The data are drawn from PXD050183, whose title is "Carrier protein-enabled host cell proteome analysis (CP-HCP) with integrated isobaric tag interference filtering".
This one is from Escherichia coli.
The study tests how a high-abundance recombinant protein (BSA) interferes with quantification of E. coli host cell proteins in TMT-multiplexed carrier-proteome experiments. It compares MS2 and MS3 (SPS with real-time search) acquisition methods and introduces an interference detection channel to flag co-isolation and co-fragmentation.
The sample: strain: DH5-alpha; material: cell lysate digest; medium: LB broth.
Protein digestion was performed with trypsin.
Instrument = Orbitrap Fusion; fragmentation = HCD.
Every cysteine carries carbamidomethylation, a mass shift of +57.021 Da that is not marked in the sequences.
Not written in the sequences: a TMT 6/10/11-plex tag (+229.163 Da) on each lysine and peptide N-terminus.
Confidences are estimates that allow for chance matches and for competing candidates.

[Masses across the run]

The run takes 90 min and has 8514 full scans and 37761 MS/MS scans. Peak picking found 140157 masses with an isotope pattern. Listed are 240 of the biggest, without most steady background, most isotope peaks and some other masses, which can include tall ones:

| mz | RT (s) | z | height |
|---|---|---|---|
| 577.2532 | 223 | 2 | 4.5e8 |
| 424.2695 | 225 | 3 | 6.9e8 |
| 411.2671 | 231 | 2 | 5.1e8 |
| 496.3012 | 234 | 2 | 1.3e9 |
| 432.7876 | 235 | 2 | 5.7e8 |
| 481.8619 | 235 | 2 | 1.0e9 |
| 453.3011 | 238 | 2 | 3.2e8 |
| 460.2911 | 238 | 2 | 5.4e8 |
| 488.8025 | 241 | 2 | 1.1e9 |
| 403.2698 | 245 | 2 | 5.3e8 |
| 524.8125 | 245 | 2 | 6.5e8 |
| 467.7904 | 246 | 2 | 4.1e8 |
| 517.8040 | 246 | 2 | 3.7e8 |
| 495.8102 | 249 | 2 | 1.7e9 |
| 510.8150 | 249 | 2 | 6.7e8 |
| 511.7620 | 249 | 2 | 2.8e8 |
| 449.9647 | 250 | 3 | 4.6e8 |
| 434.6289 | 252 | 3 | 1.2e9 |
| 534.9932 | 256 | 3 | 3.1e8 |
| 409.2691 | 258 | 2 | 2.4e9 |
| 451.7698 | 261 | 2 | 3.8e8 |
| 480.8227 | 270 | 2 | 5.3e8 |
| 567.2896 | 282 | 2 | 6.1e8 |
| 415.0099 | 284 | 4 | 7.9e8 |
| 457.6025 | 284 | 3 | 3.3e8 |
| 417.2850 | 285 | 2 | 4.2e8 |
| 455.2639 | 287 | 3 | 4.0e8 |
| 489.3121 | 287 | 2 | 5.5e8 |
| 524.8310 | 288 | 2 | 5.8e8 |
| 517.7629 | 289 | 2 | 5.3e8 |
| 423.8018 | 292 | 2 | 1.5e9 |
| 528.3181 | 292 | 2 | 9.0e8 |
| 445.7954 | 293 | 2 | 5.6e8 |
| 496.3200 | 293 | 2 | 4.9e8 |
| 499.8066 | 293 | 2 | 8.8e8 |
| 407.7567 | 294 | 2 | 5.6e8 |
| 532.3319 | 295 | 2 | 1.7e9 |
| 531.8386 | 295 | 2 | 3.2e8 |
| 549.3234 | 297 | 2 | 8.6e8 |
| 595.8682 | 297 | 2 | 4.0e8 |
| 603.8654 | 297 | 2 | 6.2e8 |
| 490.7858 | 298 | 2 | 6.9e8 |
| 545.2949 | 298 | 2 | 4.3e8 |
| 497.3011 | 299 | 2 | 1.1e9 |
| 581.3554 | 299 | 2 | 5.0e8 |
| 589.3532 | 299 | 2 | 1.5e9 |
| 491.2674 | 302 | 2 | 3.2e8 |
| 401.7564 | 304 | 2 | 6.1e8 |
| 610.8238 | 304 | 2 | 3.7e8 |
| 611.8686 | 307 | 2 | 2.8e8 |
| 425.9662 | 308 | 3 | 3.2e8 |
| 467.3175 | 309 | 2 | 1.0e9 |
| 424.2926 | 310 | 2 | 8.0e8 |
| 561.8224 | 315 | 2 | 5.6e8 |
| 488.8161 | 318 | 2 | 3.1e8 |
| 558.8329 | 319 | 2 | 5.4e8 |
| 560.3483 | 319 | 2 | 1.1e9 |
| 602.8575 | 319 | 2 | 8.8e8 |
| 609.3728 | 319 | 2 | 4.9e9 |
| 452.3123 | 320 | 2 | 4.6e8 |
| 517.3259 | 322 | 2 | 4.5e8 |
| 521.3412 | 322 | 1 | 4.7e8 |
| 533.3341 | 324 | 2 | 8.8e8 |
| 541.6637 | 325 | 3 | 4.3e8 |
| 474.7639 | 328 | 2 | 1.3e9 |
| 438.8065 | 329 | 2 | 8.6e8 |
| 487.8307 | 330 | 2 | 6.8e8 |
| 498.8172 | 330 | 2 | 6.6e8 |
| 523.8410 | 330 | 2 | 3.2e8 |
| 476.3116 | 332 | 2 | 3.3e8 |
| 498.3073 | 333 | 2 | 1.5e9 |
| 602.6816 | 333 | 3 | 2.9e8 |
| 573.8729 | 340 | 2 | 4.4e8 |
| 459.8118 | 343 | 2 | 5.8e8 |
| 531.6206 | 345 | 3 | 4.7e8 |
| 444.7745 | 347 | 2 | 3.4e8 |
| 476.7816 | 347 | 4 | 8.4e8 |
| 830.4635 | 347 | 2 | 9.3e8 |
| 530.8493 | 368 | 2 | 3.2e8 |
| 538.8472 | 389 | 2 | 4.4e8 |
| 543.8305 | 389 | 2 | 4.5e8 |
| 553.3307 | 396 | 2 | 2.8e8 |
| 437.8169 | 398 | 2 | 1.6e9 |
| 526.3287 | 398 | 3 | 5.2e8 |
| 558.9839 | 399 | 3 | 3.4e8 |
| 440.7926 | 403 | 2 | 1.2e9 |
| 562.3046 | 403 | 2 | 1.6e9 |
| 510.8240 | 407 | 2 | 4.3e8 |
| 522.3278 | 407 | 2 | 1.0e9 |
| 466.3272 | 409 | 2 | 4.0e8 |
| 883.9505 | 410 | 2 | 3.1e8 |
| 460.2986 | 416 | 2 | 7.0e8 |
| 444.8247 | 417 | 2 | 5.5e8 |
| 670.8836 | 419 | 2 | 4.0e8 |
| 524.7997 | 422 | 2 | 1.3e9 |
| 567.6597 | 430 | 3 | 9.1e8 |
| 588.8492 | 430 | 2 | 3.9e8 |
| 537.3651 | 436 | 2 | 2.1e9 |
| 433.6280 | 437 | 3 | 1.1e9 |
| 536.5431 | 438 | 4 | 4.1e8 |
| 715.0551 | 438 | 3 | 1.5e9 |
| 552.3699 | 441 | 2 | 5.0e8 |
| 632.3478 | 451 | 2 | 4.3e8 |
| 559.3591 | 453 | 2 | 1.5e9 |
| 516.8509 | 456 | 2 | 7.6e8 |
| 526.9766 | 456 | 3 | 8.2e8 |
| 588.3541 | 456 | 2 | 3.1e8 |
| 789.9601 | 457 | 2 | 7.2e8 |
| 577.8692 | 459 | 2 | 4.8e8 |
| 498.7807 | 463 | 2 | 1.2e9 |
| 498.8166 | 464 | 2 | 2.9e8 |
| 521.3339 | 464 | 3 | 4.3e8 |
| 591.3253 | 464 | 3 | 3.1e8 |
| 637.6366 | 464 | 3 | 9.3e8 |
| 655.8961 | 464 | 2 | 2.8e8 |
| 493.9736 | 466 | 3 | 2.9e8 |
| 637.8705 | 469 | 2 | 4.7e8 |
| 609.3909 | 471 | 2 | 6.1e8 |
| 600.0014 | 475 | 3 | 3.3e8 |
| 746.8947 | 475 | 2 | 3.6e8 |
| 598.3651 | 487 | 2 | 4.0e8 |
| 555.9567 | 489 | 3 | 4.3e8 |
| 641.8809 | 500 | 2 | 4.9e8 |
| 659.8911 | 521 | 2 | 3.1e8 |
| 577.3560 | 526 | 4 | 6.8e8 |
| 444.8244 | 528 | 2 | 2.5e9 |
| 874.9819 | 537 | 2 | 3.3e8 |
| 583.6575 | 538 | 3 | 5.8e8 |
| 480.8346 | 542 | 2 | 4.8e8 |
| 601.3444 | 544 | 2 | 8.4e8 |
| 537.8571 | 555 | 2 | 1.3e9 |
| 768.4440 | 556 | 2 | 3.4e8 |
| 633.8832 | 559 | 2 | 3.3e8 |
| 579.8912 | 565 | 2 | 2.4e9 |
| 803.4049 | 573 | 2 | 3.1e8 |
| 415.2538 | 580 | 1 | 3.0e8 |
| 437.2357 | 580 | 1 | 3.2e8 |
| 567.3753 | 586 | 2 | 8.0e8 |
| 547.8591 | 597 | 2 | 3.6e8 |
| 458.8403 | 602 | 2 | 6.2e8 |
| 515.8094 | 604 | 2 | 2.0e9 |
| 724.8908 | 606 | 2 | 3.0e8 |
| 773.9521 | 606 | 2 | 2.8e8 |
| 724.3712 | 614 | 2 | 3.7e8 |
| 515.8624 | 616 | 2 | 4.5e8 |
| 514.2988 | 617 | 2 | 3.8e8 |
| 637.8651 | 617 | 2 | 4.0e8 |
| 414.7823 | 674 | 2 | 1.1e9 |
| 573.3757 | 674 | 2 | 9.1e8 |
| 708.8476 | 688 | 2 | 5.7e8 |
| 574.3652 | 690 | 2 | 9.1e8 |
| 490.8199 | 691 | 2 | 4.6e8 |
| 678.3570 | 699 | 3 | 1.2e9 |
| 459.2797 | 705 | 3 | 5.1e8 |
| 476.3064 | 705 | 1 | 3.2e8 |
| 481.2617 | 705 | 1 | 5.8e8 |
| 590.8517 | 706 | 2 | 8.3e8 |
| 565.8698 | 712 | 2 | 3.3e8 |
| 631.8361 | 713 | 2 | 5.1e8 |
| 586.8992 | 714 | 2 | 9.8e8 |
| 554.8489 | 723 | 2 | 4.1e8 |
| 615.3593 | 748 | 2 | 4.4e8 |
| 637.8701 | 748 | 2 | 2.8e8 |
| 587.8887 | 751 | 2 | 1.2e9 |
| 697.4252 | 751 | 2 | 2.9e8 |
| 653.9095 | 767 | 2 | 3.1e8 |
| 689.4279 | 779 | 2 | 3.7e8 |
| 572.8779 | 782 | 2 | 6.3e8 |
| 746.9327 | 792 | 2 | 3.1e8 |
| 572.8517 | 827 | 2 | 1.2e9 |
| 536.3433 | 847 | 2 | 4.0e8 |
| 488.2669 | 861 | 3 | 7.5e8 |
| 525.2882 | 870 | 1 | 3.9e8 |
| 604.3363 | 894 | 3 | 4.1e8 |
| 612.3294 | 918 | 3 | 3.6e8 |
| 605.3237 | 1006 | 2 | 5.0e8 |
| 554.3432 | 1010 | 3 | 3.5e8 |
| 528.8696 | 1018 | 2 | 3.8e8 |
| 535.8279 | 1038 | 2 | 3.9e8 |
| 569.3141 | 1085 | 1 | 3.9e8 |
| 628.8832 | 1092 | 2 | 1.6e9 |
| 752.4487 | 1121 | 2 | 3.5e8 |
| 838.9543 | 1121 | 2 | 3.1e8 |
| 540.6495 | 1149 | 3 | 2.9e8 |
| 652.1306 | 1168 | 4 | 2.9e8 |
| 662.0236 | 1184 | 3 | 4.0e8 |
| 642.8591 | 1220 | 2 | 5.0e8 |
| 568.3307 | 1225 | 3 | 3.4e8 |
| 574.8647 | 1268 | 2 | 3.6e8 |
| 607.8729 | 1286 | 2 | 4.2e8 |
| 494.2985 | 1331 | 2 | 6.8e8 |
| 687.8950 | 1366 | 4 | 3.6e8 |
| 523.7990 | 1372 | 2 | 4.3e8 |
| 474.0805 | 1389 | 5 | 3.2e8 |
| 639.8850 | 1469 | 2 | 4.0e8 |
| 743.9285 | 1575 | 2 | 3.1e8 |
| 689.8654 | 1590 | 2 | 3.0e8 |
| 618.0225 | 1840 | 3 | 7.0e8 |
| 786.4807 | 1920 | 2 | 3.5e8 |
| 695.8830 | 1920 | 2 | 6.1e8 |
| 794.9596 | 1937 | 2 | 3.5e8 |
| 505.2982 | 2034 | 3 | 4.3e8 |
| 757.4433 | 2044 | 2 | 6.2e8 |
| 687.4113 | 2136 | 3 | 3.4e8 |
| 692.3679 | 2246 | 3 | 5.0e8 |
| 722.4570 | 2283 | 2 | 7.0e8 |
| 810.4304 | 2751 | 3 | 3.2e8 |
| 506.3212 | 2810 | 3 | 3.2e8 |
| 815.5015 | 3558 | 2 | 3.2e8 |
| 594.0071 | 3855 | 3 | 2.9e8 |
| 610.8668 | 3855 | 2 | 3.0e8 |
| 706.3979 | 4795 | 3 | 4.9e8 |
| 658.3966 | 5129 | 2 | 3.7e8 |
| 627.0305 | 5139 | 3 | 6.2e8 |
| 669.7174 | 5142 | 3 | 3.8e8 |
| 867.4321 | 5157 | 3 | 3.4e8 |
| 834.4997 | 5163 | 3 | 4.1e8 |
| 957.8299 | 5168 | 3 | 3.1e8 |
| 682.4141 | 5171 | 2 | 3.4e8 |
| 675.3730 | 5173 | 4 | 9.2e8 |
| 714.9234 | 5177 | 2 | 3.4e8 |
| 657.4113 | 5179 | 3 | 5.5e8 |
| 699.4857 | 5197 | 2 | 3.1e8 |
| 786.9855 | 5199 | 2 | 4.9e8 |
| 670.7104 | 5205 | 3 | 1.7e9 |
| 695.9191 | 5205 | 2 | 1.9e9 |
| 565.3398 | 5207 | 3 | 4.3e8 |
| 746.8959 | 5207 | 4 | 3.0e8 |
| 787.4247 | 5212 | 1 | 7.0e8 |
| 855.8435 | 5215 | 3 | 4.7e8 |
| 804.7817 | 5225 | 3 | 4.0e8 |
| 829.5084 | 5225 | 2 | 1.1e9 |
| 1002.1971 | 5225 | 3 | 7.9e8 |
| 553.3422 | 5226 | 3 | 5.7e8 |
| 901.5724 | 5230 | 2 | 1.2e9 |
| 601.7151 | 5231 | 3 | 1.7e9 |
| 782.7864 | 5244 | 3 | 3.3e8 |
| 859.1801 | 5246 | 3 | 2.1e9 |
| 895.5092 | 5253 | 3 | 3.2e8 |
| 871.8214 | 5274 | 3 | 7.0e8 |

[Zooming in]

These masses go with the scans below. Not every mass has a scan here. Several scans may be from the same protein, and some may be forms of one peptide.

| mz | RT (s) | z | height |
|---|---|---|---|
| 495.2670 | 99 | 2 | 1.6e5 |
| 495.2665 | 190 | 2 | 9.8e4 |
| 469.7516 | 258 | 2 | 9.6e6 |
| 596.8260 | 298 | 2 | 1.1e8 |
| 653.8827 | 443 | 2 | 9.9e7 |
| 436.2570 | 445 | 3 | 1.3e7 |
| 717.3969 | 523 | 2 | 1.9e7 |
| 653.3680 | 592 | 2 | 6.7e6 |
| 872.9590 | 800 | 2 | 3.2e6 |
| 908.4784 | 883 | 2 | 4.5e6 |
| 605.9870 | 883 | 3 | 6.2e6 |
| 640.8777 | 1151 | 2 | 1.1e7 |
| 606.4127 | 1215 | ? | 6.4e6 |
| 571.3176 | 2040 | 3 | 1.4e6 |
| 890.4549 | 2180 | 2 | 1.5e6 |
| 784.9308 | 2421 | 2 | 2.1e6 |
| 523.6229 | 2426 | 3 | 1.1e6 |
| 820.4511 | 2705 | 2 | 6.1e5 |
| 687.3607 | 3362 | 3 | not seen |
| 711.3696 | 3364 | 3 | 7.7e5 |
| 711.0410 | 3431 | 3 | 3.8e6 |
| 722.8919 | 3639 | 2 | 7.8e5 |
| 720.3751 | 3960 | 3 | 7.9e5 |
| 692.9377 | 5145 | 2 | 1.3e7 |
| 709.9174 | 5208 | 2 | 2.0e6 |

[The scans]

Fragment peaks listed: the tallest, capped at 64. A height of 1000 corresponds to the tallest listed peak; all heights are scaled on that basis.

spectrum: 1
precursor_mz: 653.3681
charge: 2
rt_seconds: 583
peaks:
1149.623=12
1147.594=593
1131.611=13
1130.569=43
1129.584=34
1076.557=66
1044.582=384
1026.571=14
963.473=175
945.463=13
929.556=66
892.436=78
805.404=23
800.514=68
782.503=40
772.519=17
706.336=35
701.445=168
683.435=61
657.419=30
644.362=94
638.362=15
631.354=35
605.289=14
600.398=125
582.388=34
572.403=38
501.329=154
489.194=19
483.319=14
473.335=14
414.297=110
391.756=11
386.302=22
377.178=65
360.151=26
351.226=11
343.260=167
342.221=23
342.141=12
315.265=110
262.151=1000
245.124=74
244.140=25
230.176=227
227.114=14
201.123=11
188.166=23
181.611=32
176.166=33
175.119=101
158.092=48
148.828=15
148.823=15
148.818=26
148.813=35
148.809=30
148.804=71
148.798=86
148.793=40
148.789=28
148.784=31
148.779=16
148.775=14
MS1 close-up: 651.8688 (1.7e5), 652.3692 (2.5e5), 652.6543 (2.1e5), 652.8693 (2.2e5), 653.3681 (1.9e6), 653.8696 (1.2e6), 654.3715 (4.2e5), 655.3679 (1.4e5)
Leading candidate: LASVTVEDSR (99%)
Peak identities: 175.119 is y1 +R; 262.151 is y2 +S; 377.178 is y3 +D; 605.289 is y5 +VE; 706.336 is y6 +T; 805.404 is y7 +V; 892.436 is y8 +S; 963.473 is y9 +A; 343.260 is b1 +L; 414.297 is b2 +A; 501.329 is b3 +S; 600.398 is b4 +V; 701.445 is b5 +T; 800.514 is b6 +V; 929.556 is b7 +E; 1044.582 is b8 +D; 1131.611 is b9 +S; 158.092 is y1-NH3; 244.140 is y2-H2O; 245.124 is y2-NH3; 360.151 is y3-NH3; 489.194 is y4-NH3; 945.463 is y9-H2O; 483.319 is b3-H2O; 582.388 is b4-H2O; 683.435 is b5-H2O; 782.503 is b6-H2O; 1026.571 is b8-H2O; 315.265 is a1; 386.302 is a2; 473.335 is a3; 772.519 is a6; 644.362 is prec-H2O^2+; 201.123 is int(VT)

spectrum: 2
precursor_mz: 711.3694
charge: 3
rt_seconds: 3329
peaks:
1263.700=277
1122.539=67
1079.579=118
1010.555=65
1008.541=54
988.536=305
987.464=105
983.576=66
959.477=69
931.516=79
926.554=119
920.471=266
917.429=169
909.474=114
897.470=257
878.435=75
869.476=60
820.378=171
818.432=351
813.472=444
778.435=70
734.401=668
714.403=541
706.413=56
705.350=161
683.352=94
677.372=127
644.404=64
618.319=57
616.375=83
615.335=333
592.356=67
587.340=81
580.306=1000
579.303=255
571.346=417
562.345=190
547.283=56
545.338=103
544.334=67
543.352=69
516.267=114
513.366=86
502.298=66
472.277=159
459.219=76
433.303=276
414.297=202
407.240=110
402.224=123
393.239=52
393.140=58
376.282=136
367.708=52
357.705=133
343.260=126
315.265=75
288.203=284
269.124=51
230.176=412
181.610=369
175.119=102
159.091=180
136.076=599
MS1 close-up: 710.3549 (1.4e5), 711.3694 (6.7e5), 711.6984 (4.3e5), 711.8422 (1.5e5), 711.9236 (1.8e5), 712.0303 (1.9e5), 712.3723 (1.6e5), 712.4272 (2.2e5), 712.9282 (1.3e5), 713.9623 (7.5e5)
Leading candidate: AIMASDLGLNPN[Deamidated]SAGSDIR (99%)
Peak identities: 175.119 is y1 +R; 288.203 is y2 +I; 547.283 is y5 +GSD; 618.319 is y6 +A; 705.350 is y7 +S; 820.378 is y8 +N[Deamidated]; 917.429 is y9 +P; 459.219 is y9^2+; 414.297 is b2 +AI; 545.338 is b3 +M; 616.375 is b4 +A; 818.432 is b6 +SD; 931.516 is b7 +L; 988.536 is b8 +G

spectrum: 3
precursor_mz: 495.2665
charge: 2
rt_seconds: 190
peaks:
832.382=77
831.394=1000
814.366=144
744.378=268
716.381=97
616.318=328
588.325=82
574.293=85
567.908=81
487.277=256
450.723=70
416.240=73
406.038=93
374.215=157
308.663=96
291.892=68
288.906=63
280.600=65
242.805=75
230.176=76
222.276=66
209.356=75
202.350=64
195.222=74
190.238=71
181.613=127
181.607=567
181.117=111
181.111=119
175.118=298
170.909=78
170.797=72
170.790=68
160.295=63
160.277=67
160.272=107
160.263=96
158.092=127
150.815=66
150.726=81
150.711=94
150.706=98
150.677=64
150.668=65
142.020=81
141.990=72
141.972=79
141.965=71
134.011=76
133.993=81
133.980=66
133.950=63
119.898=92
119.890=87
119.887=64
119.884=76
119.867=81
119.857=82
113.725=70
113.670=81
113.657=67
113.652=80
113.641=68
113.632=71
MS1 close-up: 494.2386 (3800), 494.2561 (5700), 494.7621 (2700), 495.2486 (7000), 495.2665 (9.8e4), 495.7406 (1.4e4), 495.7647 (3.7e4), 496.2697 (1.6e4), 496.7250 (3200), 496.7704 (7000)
Leading candidate: GEAEQAR (90%)
Peak identities: 175.118 is y1 +R; 374.215 is y3 +QA; 574.293 is y5 +AE; 416.240 is b2 +GE; 487.277 is b3 +A; 616.318 is b4 +E; 744.378 is b5 +Q; 158.092 is y1-NH3; 588.325 is a4; 716.381 is a5

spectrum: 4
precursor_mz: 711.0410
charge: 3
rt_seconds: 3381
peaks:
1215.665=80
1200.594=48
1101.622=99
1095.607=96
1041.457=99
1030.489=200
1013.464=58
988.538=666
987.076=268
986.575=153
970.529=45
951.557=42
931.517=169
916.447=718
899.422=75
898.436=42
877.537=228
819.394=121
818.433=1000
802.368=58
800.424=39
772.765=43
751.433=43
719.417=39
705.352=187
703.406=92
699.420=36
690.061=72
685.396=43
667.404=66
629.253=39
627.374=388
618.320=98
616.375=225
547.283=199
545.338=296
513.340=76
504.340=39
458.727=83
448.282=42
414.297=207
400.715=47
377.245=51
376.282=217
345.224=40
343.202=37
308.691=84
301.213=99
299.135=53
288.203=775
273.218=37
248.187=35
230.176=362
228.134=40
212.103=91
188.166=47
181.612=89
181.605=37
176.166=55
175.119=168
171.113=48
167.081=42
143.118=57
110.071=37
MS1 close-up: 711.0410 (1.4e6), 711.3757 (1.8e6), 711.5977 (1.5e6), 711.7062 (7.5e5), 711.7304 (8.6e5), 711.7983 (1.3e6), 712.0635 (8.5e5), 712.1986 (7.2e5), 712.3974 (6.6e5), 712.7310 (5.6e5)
Compared with scan 2, the neutral mass is about 0.99 Da lighter. The peaks in common include that scan's b6, b7, b8, y1, y2, y5, y6 and y7. Moved by the same mass, divided by the ion's charge: that scan's y8 to 819.394, y9 to 916.447, y9^2+ to 458.727.
Leading candidate: AIMASDLGLNPNSAGSDIR (99%)
Peak identities: 175.119 is y1 +R; 288.203 is y2 +I; 547.283 is y5 +GSD; 618.320 is y6 +A; 705.352 is y7 +S; 819.394 is y8 +N; 916.447 is y9 +P; 458.727 is y9^2+; 1030.489 is y10 +N; 1200.594 is y12 +GL; 301.213 is b1 +A; 414.297 is b2 +I; 545.338 is b3 +M; 616.375 is b4 +A; 703.406 is b5 +S; 818.433 is b6 +D; 931.517 is b7 +L; 988.538 is b8 +G; 1101.622 is b9 +L; 1215.665 is b10 +N; 802.368 is y8-NH3; 898.436 is y9-H2O; 899.422 is y9-NH3; 1013.464 is y10-NH3; 685.396 is b5-H2O; 800.424 is b6-H2O; 970.529 is b8-H2O; 143.118 is int(LG-CO); 171.113 is int(LG); 212.103 is int(NP); 228.134 is int(LN); 299.135 is int(PNS)

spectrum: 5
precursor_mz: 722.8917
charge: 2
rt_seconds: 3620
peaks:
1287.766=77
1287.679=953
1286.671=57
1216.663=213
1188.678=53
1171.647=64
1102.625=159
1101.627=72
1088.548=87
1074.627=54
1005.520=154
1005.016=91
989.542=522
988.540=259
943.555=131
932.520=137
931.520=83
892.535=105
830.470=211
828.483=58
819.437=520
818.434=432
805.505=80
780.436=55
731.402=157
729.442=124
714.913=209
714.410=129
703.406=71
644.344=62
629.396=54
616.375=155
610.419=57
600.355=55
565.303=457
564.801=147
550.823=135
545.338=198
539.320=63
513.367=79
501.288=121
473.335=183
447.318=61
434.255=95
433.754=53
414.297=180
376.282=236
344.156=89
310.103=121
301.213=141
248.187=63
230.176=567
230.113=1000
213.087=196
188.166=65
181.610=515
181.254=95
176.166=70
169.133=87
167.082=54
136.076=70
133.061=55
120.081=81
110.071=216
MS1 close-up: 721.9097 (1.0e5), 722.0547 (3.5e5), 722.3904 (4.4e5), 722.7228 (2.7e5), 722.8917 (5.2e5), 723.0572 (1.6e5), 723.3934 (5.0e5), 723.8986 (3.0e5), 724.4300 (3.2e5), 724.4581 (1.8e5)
Relative to scan 4, this peptide measures about 686.33 Da lighter. The peaks in common include scan 4's b2, b3, b4, b5, b6, b7, b8 and b9. Shifted by that mass: scan 4's y8 to 133.061 (y1 here), y9 to 230.113 (y2 here), y10 to 344.156 (y3 here).
Leading candidate: AIMASDLGLNPN (99%)
Peak identities: 133.061 is y1 +N; 230.113 is y2 +P; 344.156 is y3 +N; 301.213 is b1 +A; 414.297 is b2 +I; 545.338 is b3 +M; 616.375 is b4 +A; 703.406 is b5 +S; 818.434 is b6 +D; 931.520 is b7 +L; 988.540 is b8 +G; 1101.627 is b9 +L; 213.087 is y2-NH3

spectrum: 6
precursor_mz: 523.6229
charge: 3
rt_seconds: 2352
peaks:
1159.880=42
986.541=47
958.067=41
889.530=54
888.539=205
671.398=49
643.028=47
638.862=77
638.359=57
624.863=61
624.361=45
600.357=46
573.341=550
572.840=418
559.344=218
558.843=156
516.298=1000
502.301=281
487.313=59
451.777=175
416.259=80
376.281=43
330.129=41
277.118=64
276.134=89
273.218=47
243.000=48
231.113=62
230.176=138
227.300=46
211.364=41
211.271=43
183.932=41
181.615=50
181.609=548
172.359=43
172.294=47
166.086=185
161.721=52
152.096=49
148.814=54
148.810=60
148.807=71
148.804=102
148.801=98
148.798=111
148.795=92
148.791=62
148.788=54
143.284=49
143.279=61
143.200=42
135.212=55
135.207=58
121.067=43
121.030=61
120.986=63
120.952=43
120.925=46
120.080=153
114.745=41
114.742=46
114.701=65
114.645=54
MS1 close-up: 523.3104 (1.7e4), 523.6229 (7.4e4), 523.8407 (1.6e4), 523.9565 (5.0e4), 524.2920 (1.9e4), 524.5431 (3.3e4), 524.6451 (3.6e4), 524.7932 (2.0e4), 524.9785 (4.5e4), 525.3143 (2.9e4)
Leading candidate: DKEAELMQF (99%)
Peak identities: 166.086 is y1 +F; 416.259 is b3^2+ +DKE; 451.777 is b4^2+ +A; 516.298 is b5^2+ +E; 572.840 is b6^2+ +L; 638.359 is b7^2+ +M; 277.118 is y2-NH3; 120.080 is immonium F; 573.341 is b6^2+ isotope; 638.862 is b7^2+ isotope

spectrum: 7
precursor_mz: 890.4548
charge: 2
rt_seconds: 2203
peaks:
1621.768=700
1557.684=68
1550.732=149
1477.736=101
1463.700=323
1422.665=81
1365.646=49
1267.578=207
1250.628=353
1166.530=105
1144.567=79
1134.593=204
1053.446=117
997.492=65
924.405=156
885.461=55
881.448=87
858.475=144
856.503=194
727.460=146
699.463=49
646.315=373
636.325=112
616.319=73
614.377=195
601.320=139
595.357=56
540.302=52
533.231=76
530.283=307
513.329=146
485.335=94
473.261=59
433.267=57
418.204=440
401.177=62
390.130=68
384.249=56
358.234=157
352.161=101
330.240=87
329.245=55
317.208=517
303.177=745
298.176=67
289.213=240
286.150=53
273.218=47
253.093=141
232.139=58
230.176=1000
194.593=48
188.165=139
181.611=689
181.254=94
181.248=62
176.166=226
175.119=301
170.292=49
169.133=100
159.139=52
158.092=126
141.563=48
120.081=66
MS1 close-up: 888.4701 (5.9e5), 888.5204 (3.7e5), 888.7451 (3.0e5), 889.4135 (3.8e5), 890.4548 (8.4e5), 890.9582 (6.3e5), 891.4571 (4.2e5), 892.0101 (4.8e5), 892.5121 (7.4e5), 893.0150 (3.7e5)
Leading candidate: SPVTLEYDLDDAGR (99%)
Peak identities: 175.119 is y1 +R; 232.139 is y2 +G; 303.177 is y3 +A; 418.204 is y4 +D; 533.231 is y5 +D; 646.315 is y6 +L; 924.405 is y8 +YD; 1053.446 is y9 +E; 1166.530 is y10 +L; 1267.578 is y11 +T; 1463.700 is y13 +PV; 614.377 is b4; 727.460 is b5 +L; 856.503 is b6 +E; 1134.593 is b8 +YD; 1477.736 is b11 +LDD; 158.092 is y1-NH3; 286.150 is y3-NH3; 401.177 is y4-NH3; 699.463 is a5; 881.448 is prec-H2O^2+; 298.176 is int(PVT); 540.302 is int(PVTLE)

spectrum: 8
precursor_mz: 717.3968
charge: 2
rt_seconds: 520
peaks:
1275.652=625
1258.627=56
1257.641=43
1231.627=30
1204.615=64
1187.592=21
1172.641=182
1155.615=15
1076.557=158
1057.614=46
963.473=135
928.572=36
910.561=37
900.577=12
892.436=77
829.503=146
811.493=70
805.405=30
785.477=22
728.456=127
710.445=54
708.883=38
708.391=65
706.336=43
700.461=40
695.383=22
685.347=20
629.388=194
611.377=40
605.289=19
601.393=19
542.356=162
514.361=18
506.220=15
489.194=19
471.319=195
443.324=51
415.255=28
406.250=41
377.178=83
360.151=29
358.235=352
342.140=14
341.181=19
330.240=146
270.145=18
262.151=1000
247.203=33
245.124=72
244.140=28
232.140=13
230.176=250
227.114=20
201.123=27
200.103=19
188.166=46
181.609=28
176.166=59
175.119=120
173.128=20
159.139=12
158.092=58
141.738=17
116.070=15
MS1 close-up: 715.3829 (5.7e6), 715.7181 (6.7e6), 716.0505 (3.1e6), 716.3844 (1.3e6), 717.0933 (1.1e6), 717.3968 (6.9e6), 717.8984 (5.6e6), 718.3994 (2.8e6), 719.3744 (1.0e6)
Compared with scan 1, the neutral mass is about 128.06 Da heavier. Recurring here: scan 1's y1, y2, y3, y5, y6, y7, y8 and y9. Moved by the same mass: scan 1's b3 to 629.388 (b4 here), b4 to 728.456 (b5 here), b5 to 829.503 (b6 here), b6 to 928.572 (b7 here), b7 to 1057.614 (b8 here).
Leading candidate: QLASVTVEDSR (99%)
Peak identities: 175.119 is y1 +R; 262.151 is y2 +S; 377.178 is y3 +D; 506.220 is y4 +E; 605.289 is y5 +V; 706.336 is y6 +T; 805.405 is y7 +V; 892.436 is y8 +S; 963.473 is y9 +A; 1076.557 is y10 +L; 629.388 is b4; 728.456 is b5 +V; 829.503 is b6 +T; 928.572 is b7 +V; 1057.614 is b8 +E; 1172.641 is b9 +D; 158.092 is y1-NH3; 244.140 is y2-H2O; 245.124 is y2-NH3; 360.151 is y3-NH3; 489.194 is y4-NH3; 611.377 is b4-H2O; 710.445 is b5-H2O; 811.493 is b6-H2O; 910.561 is b7-H2O; 1155.615 is b9-NH3; 900.577 is a7; 708.391 is prec-H2O^2+; 708.883 is prec-NH3^2+; 173.128 is int(VT-CO); 201.123 is int(VT)

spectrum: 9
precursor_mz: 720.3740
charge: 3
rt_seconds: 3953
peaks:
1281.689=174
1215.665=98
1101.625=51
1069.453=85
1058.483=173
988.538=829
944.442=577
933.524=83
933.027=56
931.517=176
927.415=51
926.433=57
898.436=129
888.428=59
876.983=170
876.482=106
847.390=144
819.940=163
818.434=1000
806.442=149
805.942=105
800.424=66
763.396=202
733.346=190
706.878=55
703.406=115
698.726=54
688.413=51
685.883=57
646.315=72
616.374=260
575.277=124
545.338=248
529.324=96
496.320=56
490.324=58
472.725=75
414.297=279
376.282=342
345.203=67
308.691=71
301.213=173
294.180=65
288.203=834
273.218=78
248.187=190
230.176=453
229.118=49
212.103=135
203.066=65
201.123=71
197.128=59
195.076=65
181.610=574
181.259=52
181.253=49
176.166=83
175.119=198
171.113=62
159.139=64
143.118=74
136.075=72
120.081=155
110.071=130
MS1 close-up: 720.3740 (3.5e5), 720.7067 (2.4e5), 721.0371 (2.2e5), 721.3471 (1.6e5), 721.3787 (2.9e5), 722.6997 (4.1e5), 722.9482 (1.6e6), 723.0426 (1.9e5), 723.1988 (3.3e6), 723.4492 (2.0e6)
Relative to scan 4, this peptide measures about 28.00 Da heavier. Recurring here: that scan's b5, b6, b7, b8, b9, b10, y1 and y2. Moved by the same mass: scan 4's y5 to 575.277, y6 to 646.315, y7 to 733.346, y8 to 847.390, y9 to 944.442.
Leading candidate: AIMASDLGLNPNSAGS[Formyl]DIR (85%); else something unlisted (15%)
Peak identities: 175.119 is y1 +R; 288.203 is y2 +I; 575.277 is y5 +GS[Formyl]D; 646.315 is y6 +A; 733.346 is y7 +S; 847.390 is y8 +N; 944.442 is y9 +P; 472.725 is y9^2+; 1058.483 is y10 +N; 301.213 is b1 +A; 414.297 is b2 +I; 545.338 is b3 +M; 616.374 is b4 +A; 703.406 is b5 +S; 818.434 is b6 +D; 931.517 is b7 +L; 988.538 is b8 +G; 1101.625 is b9 +L; 1215.665 is b10 +N; 926.433 is y9-H2O; 927.415 is y9-NH3; 800.424 is b6-H2O; 143.118 is int(LG-CO); 171.113 is int(LG); 201.123 is int(DL-CO); 203.066 is int(SD); 212.103 is int(NP); 229.118 is int(DL)

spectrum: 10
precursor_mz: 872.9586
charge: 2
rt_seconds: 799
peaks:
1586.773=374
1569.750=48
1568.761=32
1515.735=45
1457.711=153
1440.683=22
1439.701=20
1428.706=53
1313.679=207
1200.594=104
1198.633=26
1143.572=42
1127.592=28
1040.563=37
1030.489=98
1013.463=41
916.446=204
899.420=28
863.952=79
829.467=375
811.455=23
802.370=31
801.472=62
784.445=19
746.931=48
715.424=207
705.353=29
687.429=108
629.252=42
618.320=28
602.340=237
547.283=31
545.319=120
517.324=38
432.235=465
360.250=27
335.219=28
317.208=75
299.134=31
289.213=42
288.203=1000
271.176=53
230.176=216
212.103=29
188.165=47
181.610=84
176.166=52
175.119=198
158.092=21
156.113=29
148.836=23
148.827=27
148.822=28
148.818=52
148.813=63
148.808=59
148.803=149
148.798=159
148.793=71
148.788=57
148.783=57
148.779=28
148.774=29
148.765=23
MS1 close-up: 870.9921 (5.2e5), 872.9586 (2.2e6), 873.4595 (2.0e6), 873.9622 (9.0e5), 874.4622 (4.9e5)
Relative to scan 4, this peptide measures about 386.20 Da lighter. Recurring here: that scan's y1, y2, y5, y6, y7, y9, y10 and y12. Shifted by that mass: scan 4's b5 to 317.208 (b1 here), b6 to 432.235 (b2 here), b7 to 545.319 (b3 here), b8 to 602.340 (b4 here), b9 to 715.424 (b5 here).
Leading candidate: SDLGLNPNSAGSDIR (99%)
Peak identities: 175.119 is y1 +R; 288.203 is y2 +I; 547.283 is y5 +GSD; 618.320 is y6 +A; 705.353 is y7 +S; 916.446 is y9 +PN; 1030.489 is y10 +N; 1143.572 is y11 +L; 1200.594 is y12 +G; 1313.679 is y13 +L; 1428.706 is y14 +D; 317.208 is b1 +S; 432.235 is b2 +D; 545.319 is b3 +L; 602.340 is b4 +G; 715.424 is b5 +L; 829.467 is b6 +N; 1040.563 is b8 +PN; 1127.592 is b9 +S; 1198.633 is b10 +A; 1457.711 is b13 +GSD; 158.092 is y1-NH3; 271.176 is y2-NH3; 802.370 is y8-NH3; 899.420 is y9-NH3; 1013.463 is y10-NH3; 811.455 is b6-H2O; 1439.701 is b13-H2O; 1440.683 is b13-NH3; 517.324 is a3; 801.472 is a6; 863.952 is prec-H2O^2+; 212.103 is int(NP); 299.134 is int(PNS)

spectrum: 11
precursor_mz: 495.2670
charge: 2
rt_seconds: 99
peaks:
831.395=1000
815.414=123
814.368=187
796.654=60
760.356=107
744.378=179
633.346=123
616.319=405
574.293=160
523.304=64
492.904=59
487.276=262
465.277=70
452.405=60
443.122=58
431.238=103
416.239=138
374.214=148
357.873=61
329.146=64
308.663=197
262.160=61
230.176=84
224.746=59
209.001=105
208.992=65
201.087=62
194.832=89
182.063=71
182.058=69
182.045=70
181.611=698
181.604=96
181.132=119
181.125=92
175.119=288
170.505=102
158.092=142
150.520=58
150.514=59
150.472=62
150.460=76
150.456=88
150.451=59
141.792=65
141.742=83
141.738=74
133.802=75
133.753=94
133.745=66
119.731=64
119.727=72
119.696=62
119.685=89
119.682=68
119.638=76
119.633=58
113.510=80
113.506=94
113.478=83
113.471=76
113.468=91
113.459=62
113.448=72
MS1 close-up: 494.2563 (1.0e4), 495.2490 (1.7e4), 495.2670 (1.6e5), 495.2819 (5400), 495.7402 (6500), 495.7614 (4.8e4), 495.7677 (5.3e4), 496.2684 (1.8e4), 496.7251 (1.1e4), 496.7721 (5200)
Same precursor as scan 3, but 2 min earlier. The peaks in common include that scan's b2, b3, b4, b5, y1, y3 and y5.
Leading candidate: GEAEQAR (80%); else something unlisted (20%)
Peak identities: 175.119 is y1 +R; 374.214 is y3 +QA; 574.293 is y5 +AE; 416.239 is b2 +GE; 487.276 is b3 +A; 616.319 is b4 +E; 744.378 is b5 +Q; 815.414 is b6 +A; 158.092 is y1-NH3; 329.146 is int(AEQ)

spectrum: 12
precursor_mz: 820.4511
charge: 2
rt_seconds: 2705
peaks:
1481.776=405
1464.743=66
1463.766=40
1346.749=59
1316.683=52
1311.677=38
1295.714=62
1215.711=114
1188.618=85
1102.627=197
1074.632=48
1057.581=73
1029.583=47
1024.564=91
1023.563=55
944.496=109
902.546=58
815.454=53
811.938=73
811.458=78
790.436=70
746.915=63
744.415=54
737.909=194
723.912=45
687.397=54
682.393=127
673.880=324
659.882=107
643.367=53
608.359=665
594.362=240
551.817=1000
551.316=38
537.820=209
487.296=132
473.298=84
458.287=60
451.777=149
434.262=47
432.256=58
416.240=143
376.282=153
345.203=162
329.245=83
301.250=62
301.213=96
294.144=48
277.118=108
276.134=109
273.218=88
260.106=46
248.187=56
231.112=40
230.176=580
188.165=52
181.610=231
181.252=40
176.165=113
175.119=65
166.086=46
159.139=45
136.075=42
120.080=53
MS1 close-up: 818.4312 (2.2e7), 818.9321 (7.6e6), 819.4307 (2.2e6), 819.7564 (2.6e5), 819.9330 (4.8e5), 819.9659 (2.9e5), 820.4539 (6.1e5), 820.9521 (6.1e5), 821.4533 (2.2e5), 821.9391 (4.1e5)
Compared with scan 6, the neutral mass is about 71.04 Da heavier. Shared peaks include that scan's y1. Moved by the same mass, divided by the ion's charge: scan 6's b4^2+ to 487.296 (b5^2+ here), b5^2+ to 551.817 (b6^2+ here), b6^2+ to 608.359 (b7^2+ here), b7^2+ to 673.880 (b8^2+ here).
Leading candidate: ADKEAELMQF (99%)
Peak identities: 166.086 is y1 +F; 294.144 is y2 +Q; 301.213 is b1 +A; 416.240 is b2 +D; 902.546 is b4 +KE; 487.296 is b5^2+ +A; 1102.627 is b6 +E; 551.817 is b6^2+; 1215.711 is b7 +L; 608.359 is b7^2+; 1346.749 is b8 +M; 673.880 is b8^2+; 737.909 is b9^2+ +Q; 277.118 is y2-NH3; 273.218 is a1; 1074.632 is a6; 811.938 is prec-NH3^2+; 473.298 is int(DK); 687.397 is int(KEAE); 120.080 is immonium F

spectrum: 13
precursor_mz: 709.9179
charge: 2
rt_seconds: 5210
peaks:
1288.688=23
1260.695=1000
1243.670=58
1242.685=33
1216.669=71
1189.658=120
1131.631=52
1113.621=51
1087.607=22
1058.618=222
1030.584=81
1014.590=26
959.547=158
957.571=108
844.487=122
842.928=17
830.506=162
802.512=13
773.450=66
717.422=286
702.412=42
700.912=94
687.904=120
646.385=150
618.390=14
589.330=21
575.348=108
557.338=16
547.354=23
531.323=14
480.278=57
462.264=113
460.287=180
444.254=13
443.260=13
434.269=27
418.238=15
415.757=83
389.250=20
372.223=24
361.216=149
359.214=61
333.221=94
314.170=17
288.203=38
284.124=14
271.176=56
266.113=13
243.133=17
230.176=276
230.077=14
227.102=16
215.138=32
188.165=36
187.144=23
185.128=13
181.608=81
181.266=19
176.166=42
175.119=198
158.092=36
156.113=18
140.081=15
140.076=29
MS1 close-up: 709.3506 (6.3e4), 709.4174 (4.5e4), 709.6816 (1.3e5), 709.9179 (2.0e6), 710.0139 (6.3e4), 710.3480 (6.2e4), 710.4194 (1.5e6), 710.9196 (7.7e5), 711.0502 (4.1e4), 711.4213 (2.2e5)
Leading candidate: MTLAALEATLR (99%)
Peak identities: 175.119 is y1 +R; 288.203 is y2 +L; 389.250 is y3 +T; 460.287 is y4 +A; 589.330 is y5 +E; 702.412 is y6 +L; 773.450 is y7 +A; 844.487 is y8 +A; 957.571 is y9 +L; 1058.618 is y10 +T; 575.348 is b3 +MTL; 646.385 is b4 +A; 717.422 is b5 +A; 830.506 is b6 +L; 959.547 is b7 +E; 1030.584 is b8 +A; 1131.631 is b9 +T; 158.092 is y1-NH3; 271.176 is y2-NH3; 372.223 is y3-NH3; 443.260 is y4-NH3; 1113.621 is b9-H2O; 700.912 is prec-H2O^2+; 185.128 is int(LA); 187.144 is int(TL-CO); 215.138 is int(TL); 243.133 is int(LE); 314.170 is int(ALE)

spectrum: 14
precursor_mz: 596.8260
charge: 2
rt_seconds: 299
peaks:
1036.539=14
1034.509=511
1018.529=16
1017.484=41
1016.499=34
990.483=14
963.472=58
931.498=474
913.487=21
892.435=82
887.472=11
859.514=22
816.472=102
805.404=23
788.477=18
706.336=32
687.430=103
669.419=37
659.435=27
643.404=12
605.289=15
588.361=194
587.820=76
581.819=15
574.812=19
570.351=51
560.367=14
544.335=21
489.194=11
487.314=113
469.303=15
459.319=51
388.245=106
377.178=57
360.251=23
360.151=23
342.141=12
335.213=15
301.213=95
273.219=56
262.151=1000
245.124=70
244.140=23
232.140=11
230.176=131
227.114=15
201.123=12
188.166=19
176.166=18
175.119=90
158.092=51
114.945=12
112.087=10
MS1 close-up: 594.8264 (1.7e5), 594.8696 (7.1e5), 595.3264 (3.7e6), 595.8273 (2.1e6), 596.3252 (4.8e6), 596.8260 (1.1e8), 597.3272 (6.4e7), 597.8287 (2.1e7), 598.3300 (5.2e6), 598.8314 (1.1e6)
Compared with scan 1, this peptide measures about 113.08 Da lighter. Shared peaks include scan 1's y1, y2, y3, y5, y6, y7 and y8. Shifted by that mass: that scan's b3 to 388.245 (b2 here), b4 to 487.314 (b3 here), b5 to 588.361 (b4 here), b6 to 687.430 (b5 here), b7 to 816.472 (b6 here).
Leading candidate: ASVTVEDSR (99%)
Peak identities: 175.119 is y1 +R; 262.151 is y2 +S; 377.178 is y3 +D; 605.289 is y5 +VE; 706.336 is y6 +T; 805.404 is y7 +V; 892.435 is y8 +S; 388.245 is b2 +AS; 487.314 is b3 +V; 588.361 is b4 +T; 687.430 is b5 +V; 816.472 is b6 +E; 931.498 is b7 +D; 1018.529 is b8 +S; 158.092 is y1-NH3; 244.140 is y2-H2O; 245.124 is y2-NH3; 360.151 is y3-NH3; 489.194 is y4-NH3; 469.303 is b3-H2O; 570.351 is b4-H2O; 669.419 is b5-H2O; 913.487 is b7-H2O; 360.251 is a2; 459.319 is a3; 659.435 is a5; 788.477 is a6; 587.820 is prec-H2O^2+; 201.123 is int(VT); 112.087 is immonium R-NH3

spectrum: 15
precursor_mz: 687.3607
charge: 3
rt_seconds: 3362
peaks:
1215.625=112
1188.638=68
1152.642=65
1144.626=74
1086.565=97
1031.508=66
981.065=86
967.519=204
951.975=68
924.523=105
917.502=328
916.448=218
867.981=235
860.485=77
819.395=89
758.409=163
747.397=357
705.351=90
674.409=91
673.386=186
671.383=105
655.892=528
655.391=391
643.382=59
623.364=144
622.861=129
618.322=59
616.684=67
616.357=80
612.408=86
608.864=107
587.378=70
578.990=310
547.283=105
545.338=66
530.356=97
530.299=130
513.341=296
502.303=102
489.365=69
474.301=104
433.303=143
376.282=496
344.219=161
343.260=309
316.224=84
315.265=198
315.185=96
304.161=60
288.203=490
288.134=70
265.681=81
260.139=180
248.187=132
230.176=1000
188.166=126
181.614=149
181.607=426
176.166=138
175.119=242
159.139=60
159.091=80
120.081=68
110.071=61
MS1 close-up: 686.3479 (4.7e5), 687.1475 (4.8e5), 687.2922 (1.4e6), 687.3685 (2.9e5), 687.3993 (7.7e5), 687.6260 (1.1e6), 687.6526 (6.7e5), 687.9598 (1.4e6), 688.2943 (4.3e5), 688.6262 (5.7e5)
Against scan 4, the neutral mass is about 71.04 Da lighter. Shared peaks include that scan's y1, y2, y5, y6, y7, y8 and y9. Shifted by that mass: scan 4's b2 to 343.260 (b1 here), b3 to 474.301 (b2 here), b4 to 545.338 (b3 here), b6 to 747.397 (b5 here), b7 to 860.485 (b6 here).
Leading candidate: IMASDLGLNPNSAGSDIR (99%)
Peak identities: 175.119 is y1 +R; 288.203 is y2 +I; 547.283 is y5 +GSD; 618.322 is y6 +A; 705.351 is y7 +S; 819.395 is y8 +N; 916.448 is y9 +P; 343.260 is b1 +I; 474.301 is b2 +M; 545.338 is b3 +A; 747.397 is b5 +SD; 860.485 is b6 +L; 917.502 is b7 +G; 1144.626 is b9 +LN; 315.265 is a1

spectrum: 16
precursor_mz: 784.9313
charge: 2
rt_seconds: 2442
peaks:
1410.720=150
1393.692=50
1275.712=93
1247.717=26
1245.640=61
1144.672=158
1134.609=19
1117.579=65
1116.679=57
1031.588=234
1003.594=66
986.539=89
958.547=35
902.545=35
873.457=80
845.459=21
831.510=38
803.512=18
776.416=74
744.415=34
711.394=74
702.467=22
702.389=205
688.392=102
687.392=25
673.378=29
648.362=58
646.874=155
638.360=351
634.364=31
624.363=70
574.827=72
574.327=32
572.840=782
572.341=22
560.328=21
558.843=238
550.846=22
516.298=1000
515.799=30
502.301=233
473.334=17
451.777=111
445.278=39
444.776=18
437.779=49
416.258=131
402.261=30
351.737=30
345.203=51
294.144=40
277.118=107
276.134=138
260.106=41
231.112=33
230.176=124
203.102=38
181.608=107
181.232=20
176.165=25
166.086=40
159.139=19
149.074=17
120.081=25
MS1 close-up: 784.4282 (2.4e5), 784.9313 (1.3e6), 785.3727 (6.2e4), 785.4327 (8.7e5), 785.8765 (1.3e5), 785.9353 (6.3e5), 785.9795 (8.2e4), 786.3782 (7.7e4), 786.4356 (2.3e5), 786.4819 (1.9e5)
Same neutral mass as scan 6, at another charge, but 2 min later. The peaks in common include that scan's b4^2+, b5^2+, b6^2+, b7^2+ and y1.
Leading candidate: DKEAELMQF (99%)
Peak identities: 166.086 is y1 +F; 294.144 is y2 +Q; 345.203 is b1 +D; 702.467 is b2 +K; 831.510 is b3 +E; 902.545 is b4 +A; 451.777 is b4^2+; 1031.588 is b5 +E; 516.298 is b5^2+; 1144.672 is b6 +L; 572.840 is b6^2+; 1275.712 is b7 +M; 638.360 is b7^2+; 702.389 is b8^2+ +Q; 277.118 is y2-NH3; 803.512 is a3; 1003.594 is a5; 1116.679 is a6; 1247.717 is a7; 776.416 is prec-NH3^2+; 687.392 is int(KEAE); 120.081 is immonium F

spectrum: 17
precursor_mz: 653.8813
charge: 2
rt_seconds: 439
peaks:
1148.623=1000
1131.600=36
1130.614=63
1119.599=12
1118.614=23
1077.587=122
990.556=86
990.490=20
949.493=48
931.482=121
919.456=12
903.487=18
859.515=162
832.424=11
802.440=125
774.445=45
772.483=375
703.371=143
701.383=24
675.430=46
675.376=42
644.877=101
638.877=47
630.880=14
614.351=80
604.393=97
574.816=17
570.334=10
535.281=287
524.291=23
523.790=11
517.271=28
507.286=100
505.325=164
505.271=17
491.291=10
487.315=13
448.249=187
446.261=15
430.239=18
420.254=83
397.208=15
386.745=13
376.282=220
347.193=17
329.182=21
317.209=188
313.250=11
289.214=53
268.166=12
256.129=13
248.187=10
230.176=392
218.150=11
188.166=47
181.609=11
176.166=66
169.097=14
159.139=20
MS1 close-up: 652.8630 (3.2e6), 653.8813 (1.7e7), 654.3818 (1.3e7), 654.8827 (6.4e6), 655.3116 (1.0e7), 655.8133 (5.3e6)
Leading candidate: SMSPAVEK (99%)
Peak identities: 376.282 is y1 +K; 505.325 is y2 +E; 604.393 is y3 +V; 675.430 is y4 +A; 772.483 is y5 +P; 386.745 is y5^2+; 859.515 is y6 +S; 990.556 is y7 +M; 317.209 is b1 +S; 448.249 is b2 +M; 535.281 is b3 +S; 703.371 is b5 +PA; 802.440 is b6 +V; 931.482 is b7 +E; 487.315 is y2-H2O; 430.239 is b2-H2O; 517.271 is b3-H2O; 289.214 is a1; 420.254 is a2; 507.286 is a3; 675.376 is a5; 774.445 is a6; 903.487 is a7; 644.877 is prec-H2O^2+; 169.097 is int(PA); 256.129 is int(SPA); 268.166 is int(PAV)

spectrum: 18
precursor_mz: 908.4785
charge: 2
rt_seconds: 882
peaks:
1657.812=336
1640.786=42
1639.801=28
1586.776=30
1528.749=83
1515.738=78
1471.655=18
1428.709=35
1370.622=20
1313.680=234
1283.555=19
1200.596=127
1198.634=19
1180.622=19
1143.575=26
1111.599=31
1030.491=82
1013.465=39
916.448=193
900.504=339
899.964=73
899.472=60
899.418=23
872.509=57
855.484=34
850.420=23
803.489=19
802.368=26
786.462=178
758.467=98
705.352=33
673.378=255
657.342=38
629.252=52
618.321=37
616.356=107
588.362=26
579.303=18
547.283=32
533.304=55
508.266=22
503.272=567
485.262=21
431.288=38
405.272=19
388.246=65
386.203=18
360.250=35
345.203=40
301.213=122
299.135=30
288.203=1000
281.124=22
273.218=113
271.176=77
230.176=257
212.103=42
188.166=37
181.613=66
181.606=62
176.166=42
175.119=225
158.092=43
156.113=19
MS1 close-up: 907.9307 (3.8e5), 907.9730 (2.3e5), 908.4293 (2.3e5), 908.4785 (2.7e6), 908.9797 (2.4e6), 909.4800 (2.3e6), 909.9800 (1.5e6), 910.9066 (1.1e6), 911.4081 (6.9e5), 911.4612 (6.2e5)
Relative to scan 10, this peptide measures about 71.04 Da heavier. Recurring here: that scan's y6, y7, y9, y10, y11, y12, y13 and y14. Shifted by that mass: that scan's b1 to 388.246 (b2 here), b2 to 503.272 (b3 here), b3 to 616.356 (b4 here), b4 to 673.378 (b5 here), b5 to 786.462 (b6 here).
Leading candidate: ASDLGLNPNSAGSDIR (99%)
Peak identities: 175.119 is y1 +R; 288.203 is y2 +I; 547.283 is y5 +GSD; 618.321 is y6 +A; 705.352 is y7 +S; 916.448 is y9 +PN; 1030.491 is y10 +N; 1143.575 is y11 +L; 1200.596 is y12 +G; 1313.680 is y13 +L; 657.342 is y13^2+; 1428.709 is y14 +D; 1515.738 is y15 +S; 388.246 is b2 +AS; 503.272 is b3 +D; 616.356 is b4 +L; 673.378 is b5 +G; 786.462 is b6 +L; 900.504 is b7 +N; 1111.599 is b9 +PN; 1198.634 is b10 +S; 1528.749 is b14; 158.092 is y1-NH3; 271.176 is y2-NH3; 386.203 is y3-NH3; 802.368 is y8-NH3; 899.418 is y9-NH3; 1013.465 is y10-NH3; 485.262 is b3-H2O; 1180.622 is b10-H2O; 360.250 is a2; 872.509 is a7; 899.472 is prec-H2O^2+; 899.964 is prec-NH3^2+; 212.103 is int(NP); 281.124 is int(PNS-H2O); 299.135 is int(PNS)

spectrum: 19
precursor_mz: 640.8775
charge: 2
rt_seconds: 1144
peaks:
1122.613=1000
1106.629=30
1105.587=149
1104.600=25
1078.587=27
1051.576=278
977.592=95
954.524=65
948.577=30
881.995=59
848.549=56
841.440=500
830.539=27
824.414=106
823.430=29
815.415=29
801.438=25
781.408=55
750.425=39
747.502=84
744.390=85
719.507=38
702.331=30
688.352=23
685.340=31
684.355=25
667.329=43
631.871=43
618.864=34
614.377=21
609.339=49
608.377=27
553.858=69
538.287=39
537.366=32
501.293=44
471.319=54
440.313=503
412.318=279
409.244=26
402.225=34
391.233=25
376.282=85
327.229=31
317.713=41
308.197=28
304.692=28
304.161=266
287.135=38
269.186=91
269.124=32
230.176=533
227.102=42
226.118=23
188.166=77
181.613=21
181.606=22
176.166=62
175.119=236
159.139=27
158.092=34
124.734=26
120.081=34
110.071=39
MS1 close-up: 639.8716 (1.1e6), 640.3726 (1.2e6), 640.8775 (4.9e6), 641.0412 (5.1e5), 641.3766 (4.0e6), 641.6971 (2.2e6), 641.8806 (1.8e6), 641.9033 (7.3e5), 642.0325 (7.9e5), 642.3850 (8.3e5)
Leading candidate: PLPPLTEER (99%)
Peak identities: 175.119 is y1 +R; 304.161 is y2 +E; 744.390 is y6; 841.440 is y7 +P; 954.524 is y8 +L; 327.229 is b1 +P; 440.313 is b2 +L; 537.366 is b3 +P; 747.502 is b5 +PL; 848.549 is b6 +T; 977.592 is b7 +E; 1106.629 is b8 +E; 158.092 is y1-NH3; 287.135 is y2-NH3; 823.430 is y7-H2O; 824.414 is y7-NH3; 830.539 is b6-H2O; 412.318 is a2; 719.507 is a5; 631.871 is prec-H2O^2+; 308.197 is int(LPP); 409.244 is int(PPLT); 538.287 is int(PPLTE); 667.329 is int(PPLTEE)

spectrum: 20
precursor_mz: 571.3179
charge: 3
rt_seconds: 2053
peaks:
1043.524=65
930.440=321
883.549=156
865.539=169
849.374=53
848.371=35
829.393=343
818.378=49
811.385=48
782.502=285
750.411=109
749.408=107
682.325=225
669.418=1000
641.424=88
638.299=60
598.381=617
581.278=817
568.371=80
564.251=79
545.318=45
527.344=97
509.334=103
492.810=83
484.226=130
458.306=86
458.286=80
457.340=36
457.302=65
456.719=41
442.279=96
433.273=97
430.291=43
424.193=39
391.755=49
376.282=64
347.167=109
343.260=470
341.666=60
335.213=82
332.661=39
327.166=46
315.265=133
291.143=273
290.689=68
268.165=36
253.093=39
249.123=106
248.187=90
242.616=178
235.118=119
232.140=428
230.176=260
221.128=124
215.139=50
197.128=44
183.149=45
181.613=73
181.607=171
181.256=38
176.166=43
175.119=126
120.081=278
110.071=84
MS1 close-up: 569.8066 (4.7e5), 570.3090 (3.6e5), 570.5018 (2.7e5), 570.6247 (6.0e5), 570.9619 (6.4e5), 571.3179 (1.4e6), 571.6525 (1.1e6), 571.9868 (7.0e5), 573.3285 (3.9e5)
Leading candidate: LPSAALTFTPHDGR (99%)
Peak identities: 175.119 is y1 +R; 232.140 is y2 +G; 347.167 is y3 +D; 484.226 is y4 +H; 242.616 is y4^2+; 581.278 is y5 +P; 291.143 is y5^2+; 682.325 is y6 +T; 341.666 is y6^2+; 829.393 is y7 +F; 930.440 is y8 +T; 1043.524 is y9 +L; 598.381 is b4; 669.418 is b5 +A; 782.502 is b6 +L; 883.549 is b7 +T; 564.251 is y5-NH3; 332.661 is y6-H2O^2+; 811.385 is y7-H2O; 456.719 is y8-H2O^2+; 865.539 is b7-H2O; 197.128 is int(LT-H2O); 215.139 is int(LT); 221.128 is int(TF-CO); 235.118 is int(PH); 249.123 is int(TF); 253.093 is int(HD); 327.166 is int(PSAA); 110.071 is immonium H; 120.081 is immonium F

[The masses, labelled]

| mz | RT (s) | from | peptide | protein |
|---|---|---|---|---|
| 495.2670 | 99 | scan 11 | GEAEQAR (uncertain) | frr, if the peptide is right |
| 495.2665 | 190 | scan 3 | GEAEQAR | frr |
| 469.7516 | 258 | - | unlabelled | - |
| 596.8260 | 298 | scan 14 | ASVTVEDSR | frr |
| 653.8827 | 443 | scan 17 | SMSPAVEK | frr |
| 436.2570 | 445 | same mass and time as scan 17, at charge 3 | SMSPAVEK | frr |
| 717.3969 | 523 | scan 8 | QLASVTVEDSR | frr |
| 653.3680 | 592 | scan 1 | LASVTVEDSR | frr |
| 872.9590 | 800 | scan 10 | SDLGLNPNSAGSDIR | frr |
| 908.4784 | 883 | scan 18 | ASDLGLNPNSAGSDIR | frr |
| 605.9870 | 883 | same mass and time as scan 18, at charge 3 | ASDLGLNPNSAGSDIR | frr |
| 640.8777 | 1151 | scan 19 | PLPPLTEER | frr |
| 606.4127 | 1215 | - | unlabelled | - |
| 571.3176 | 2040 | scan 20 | LPSAALTFTPHDGR | selA |
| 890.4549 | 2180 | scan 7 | SPVTLEYDLDDAGR | selA |
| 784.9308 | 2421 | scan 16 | DKEAELMQF | frr |
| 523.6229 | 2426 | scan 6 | DKEAELMQF | frr |
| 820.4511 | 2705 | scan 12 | ADKEAELMQF | frr |
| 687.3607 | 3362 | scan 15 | IMASDLGLNPNSAGSDIR | frr |
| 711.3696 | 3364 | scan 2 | AIMASDLGLNPN[Deamidated]SAGSDIR | frr |
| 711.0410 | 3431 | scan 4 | AIMASDLGLNPNSAGSDIR | frr |
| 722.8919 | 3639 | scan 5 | AIMASDLGLNPN | frr |
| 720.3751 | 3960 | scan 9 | AIMASDLGLNPNSAGS[Formyl]DIR | frr |
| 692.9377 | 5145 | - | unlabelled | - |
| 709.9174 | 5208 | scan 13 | MTLAALEATLR | selA |

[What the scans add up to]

- Scans 1, 2, 3, 4, 5, 6, 8, 9, 10, 12, 14, 15, 16, 17, 18 and 19: 13 peptides of Ribosome-recycling factor (frr, P0A807). These scans cover residues 53-63, 73-99, 101-109, 119-125 and 176-185 of its 185 residues. Scan 11 may belong here too.
- Scans 7, 13 and 20: 3 peptides of L-seryl-tRNA(Sec) selenium transferase (selA, P0A822). These scans cover residues 114-127, 329-339 and 404-417 of its 463 residues.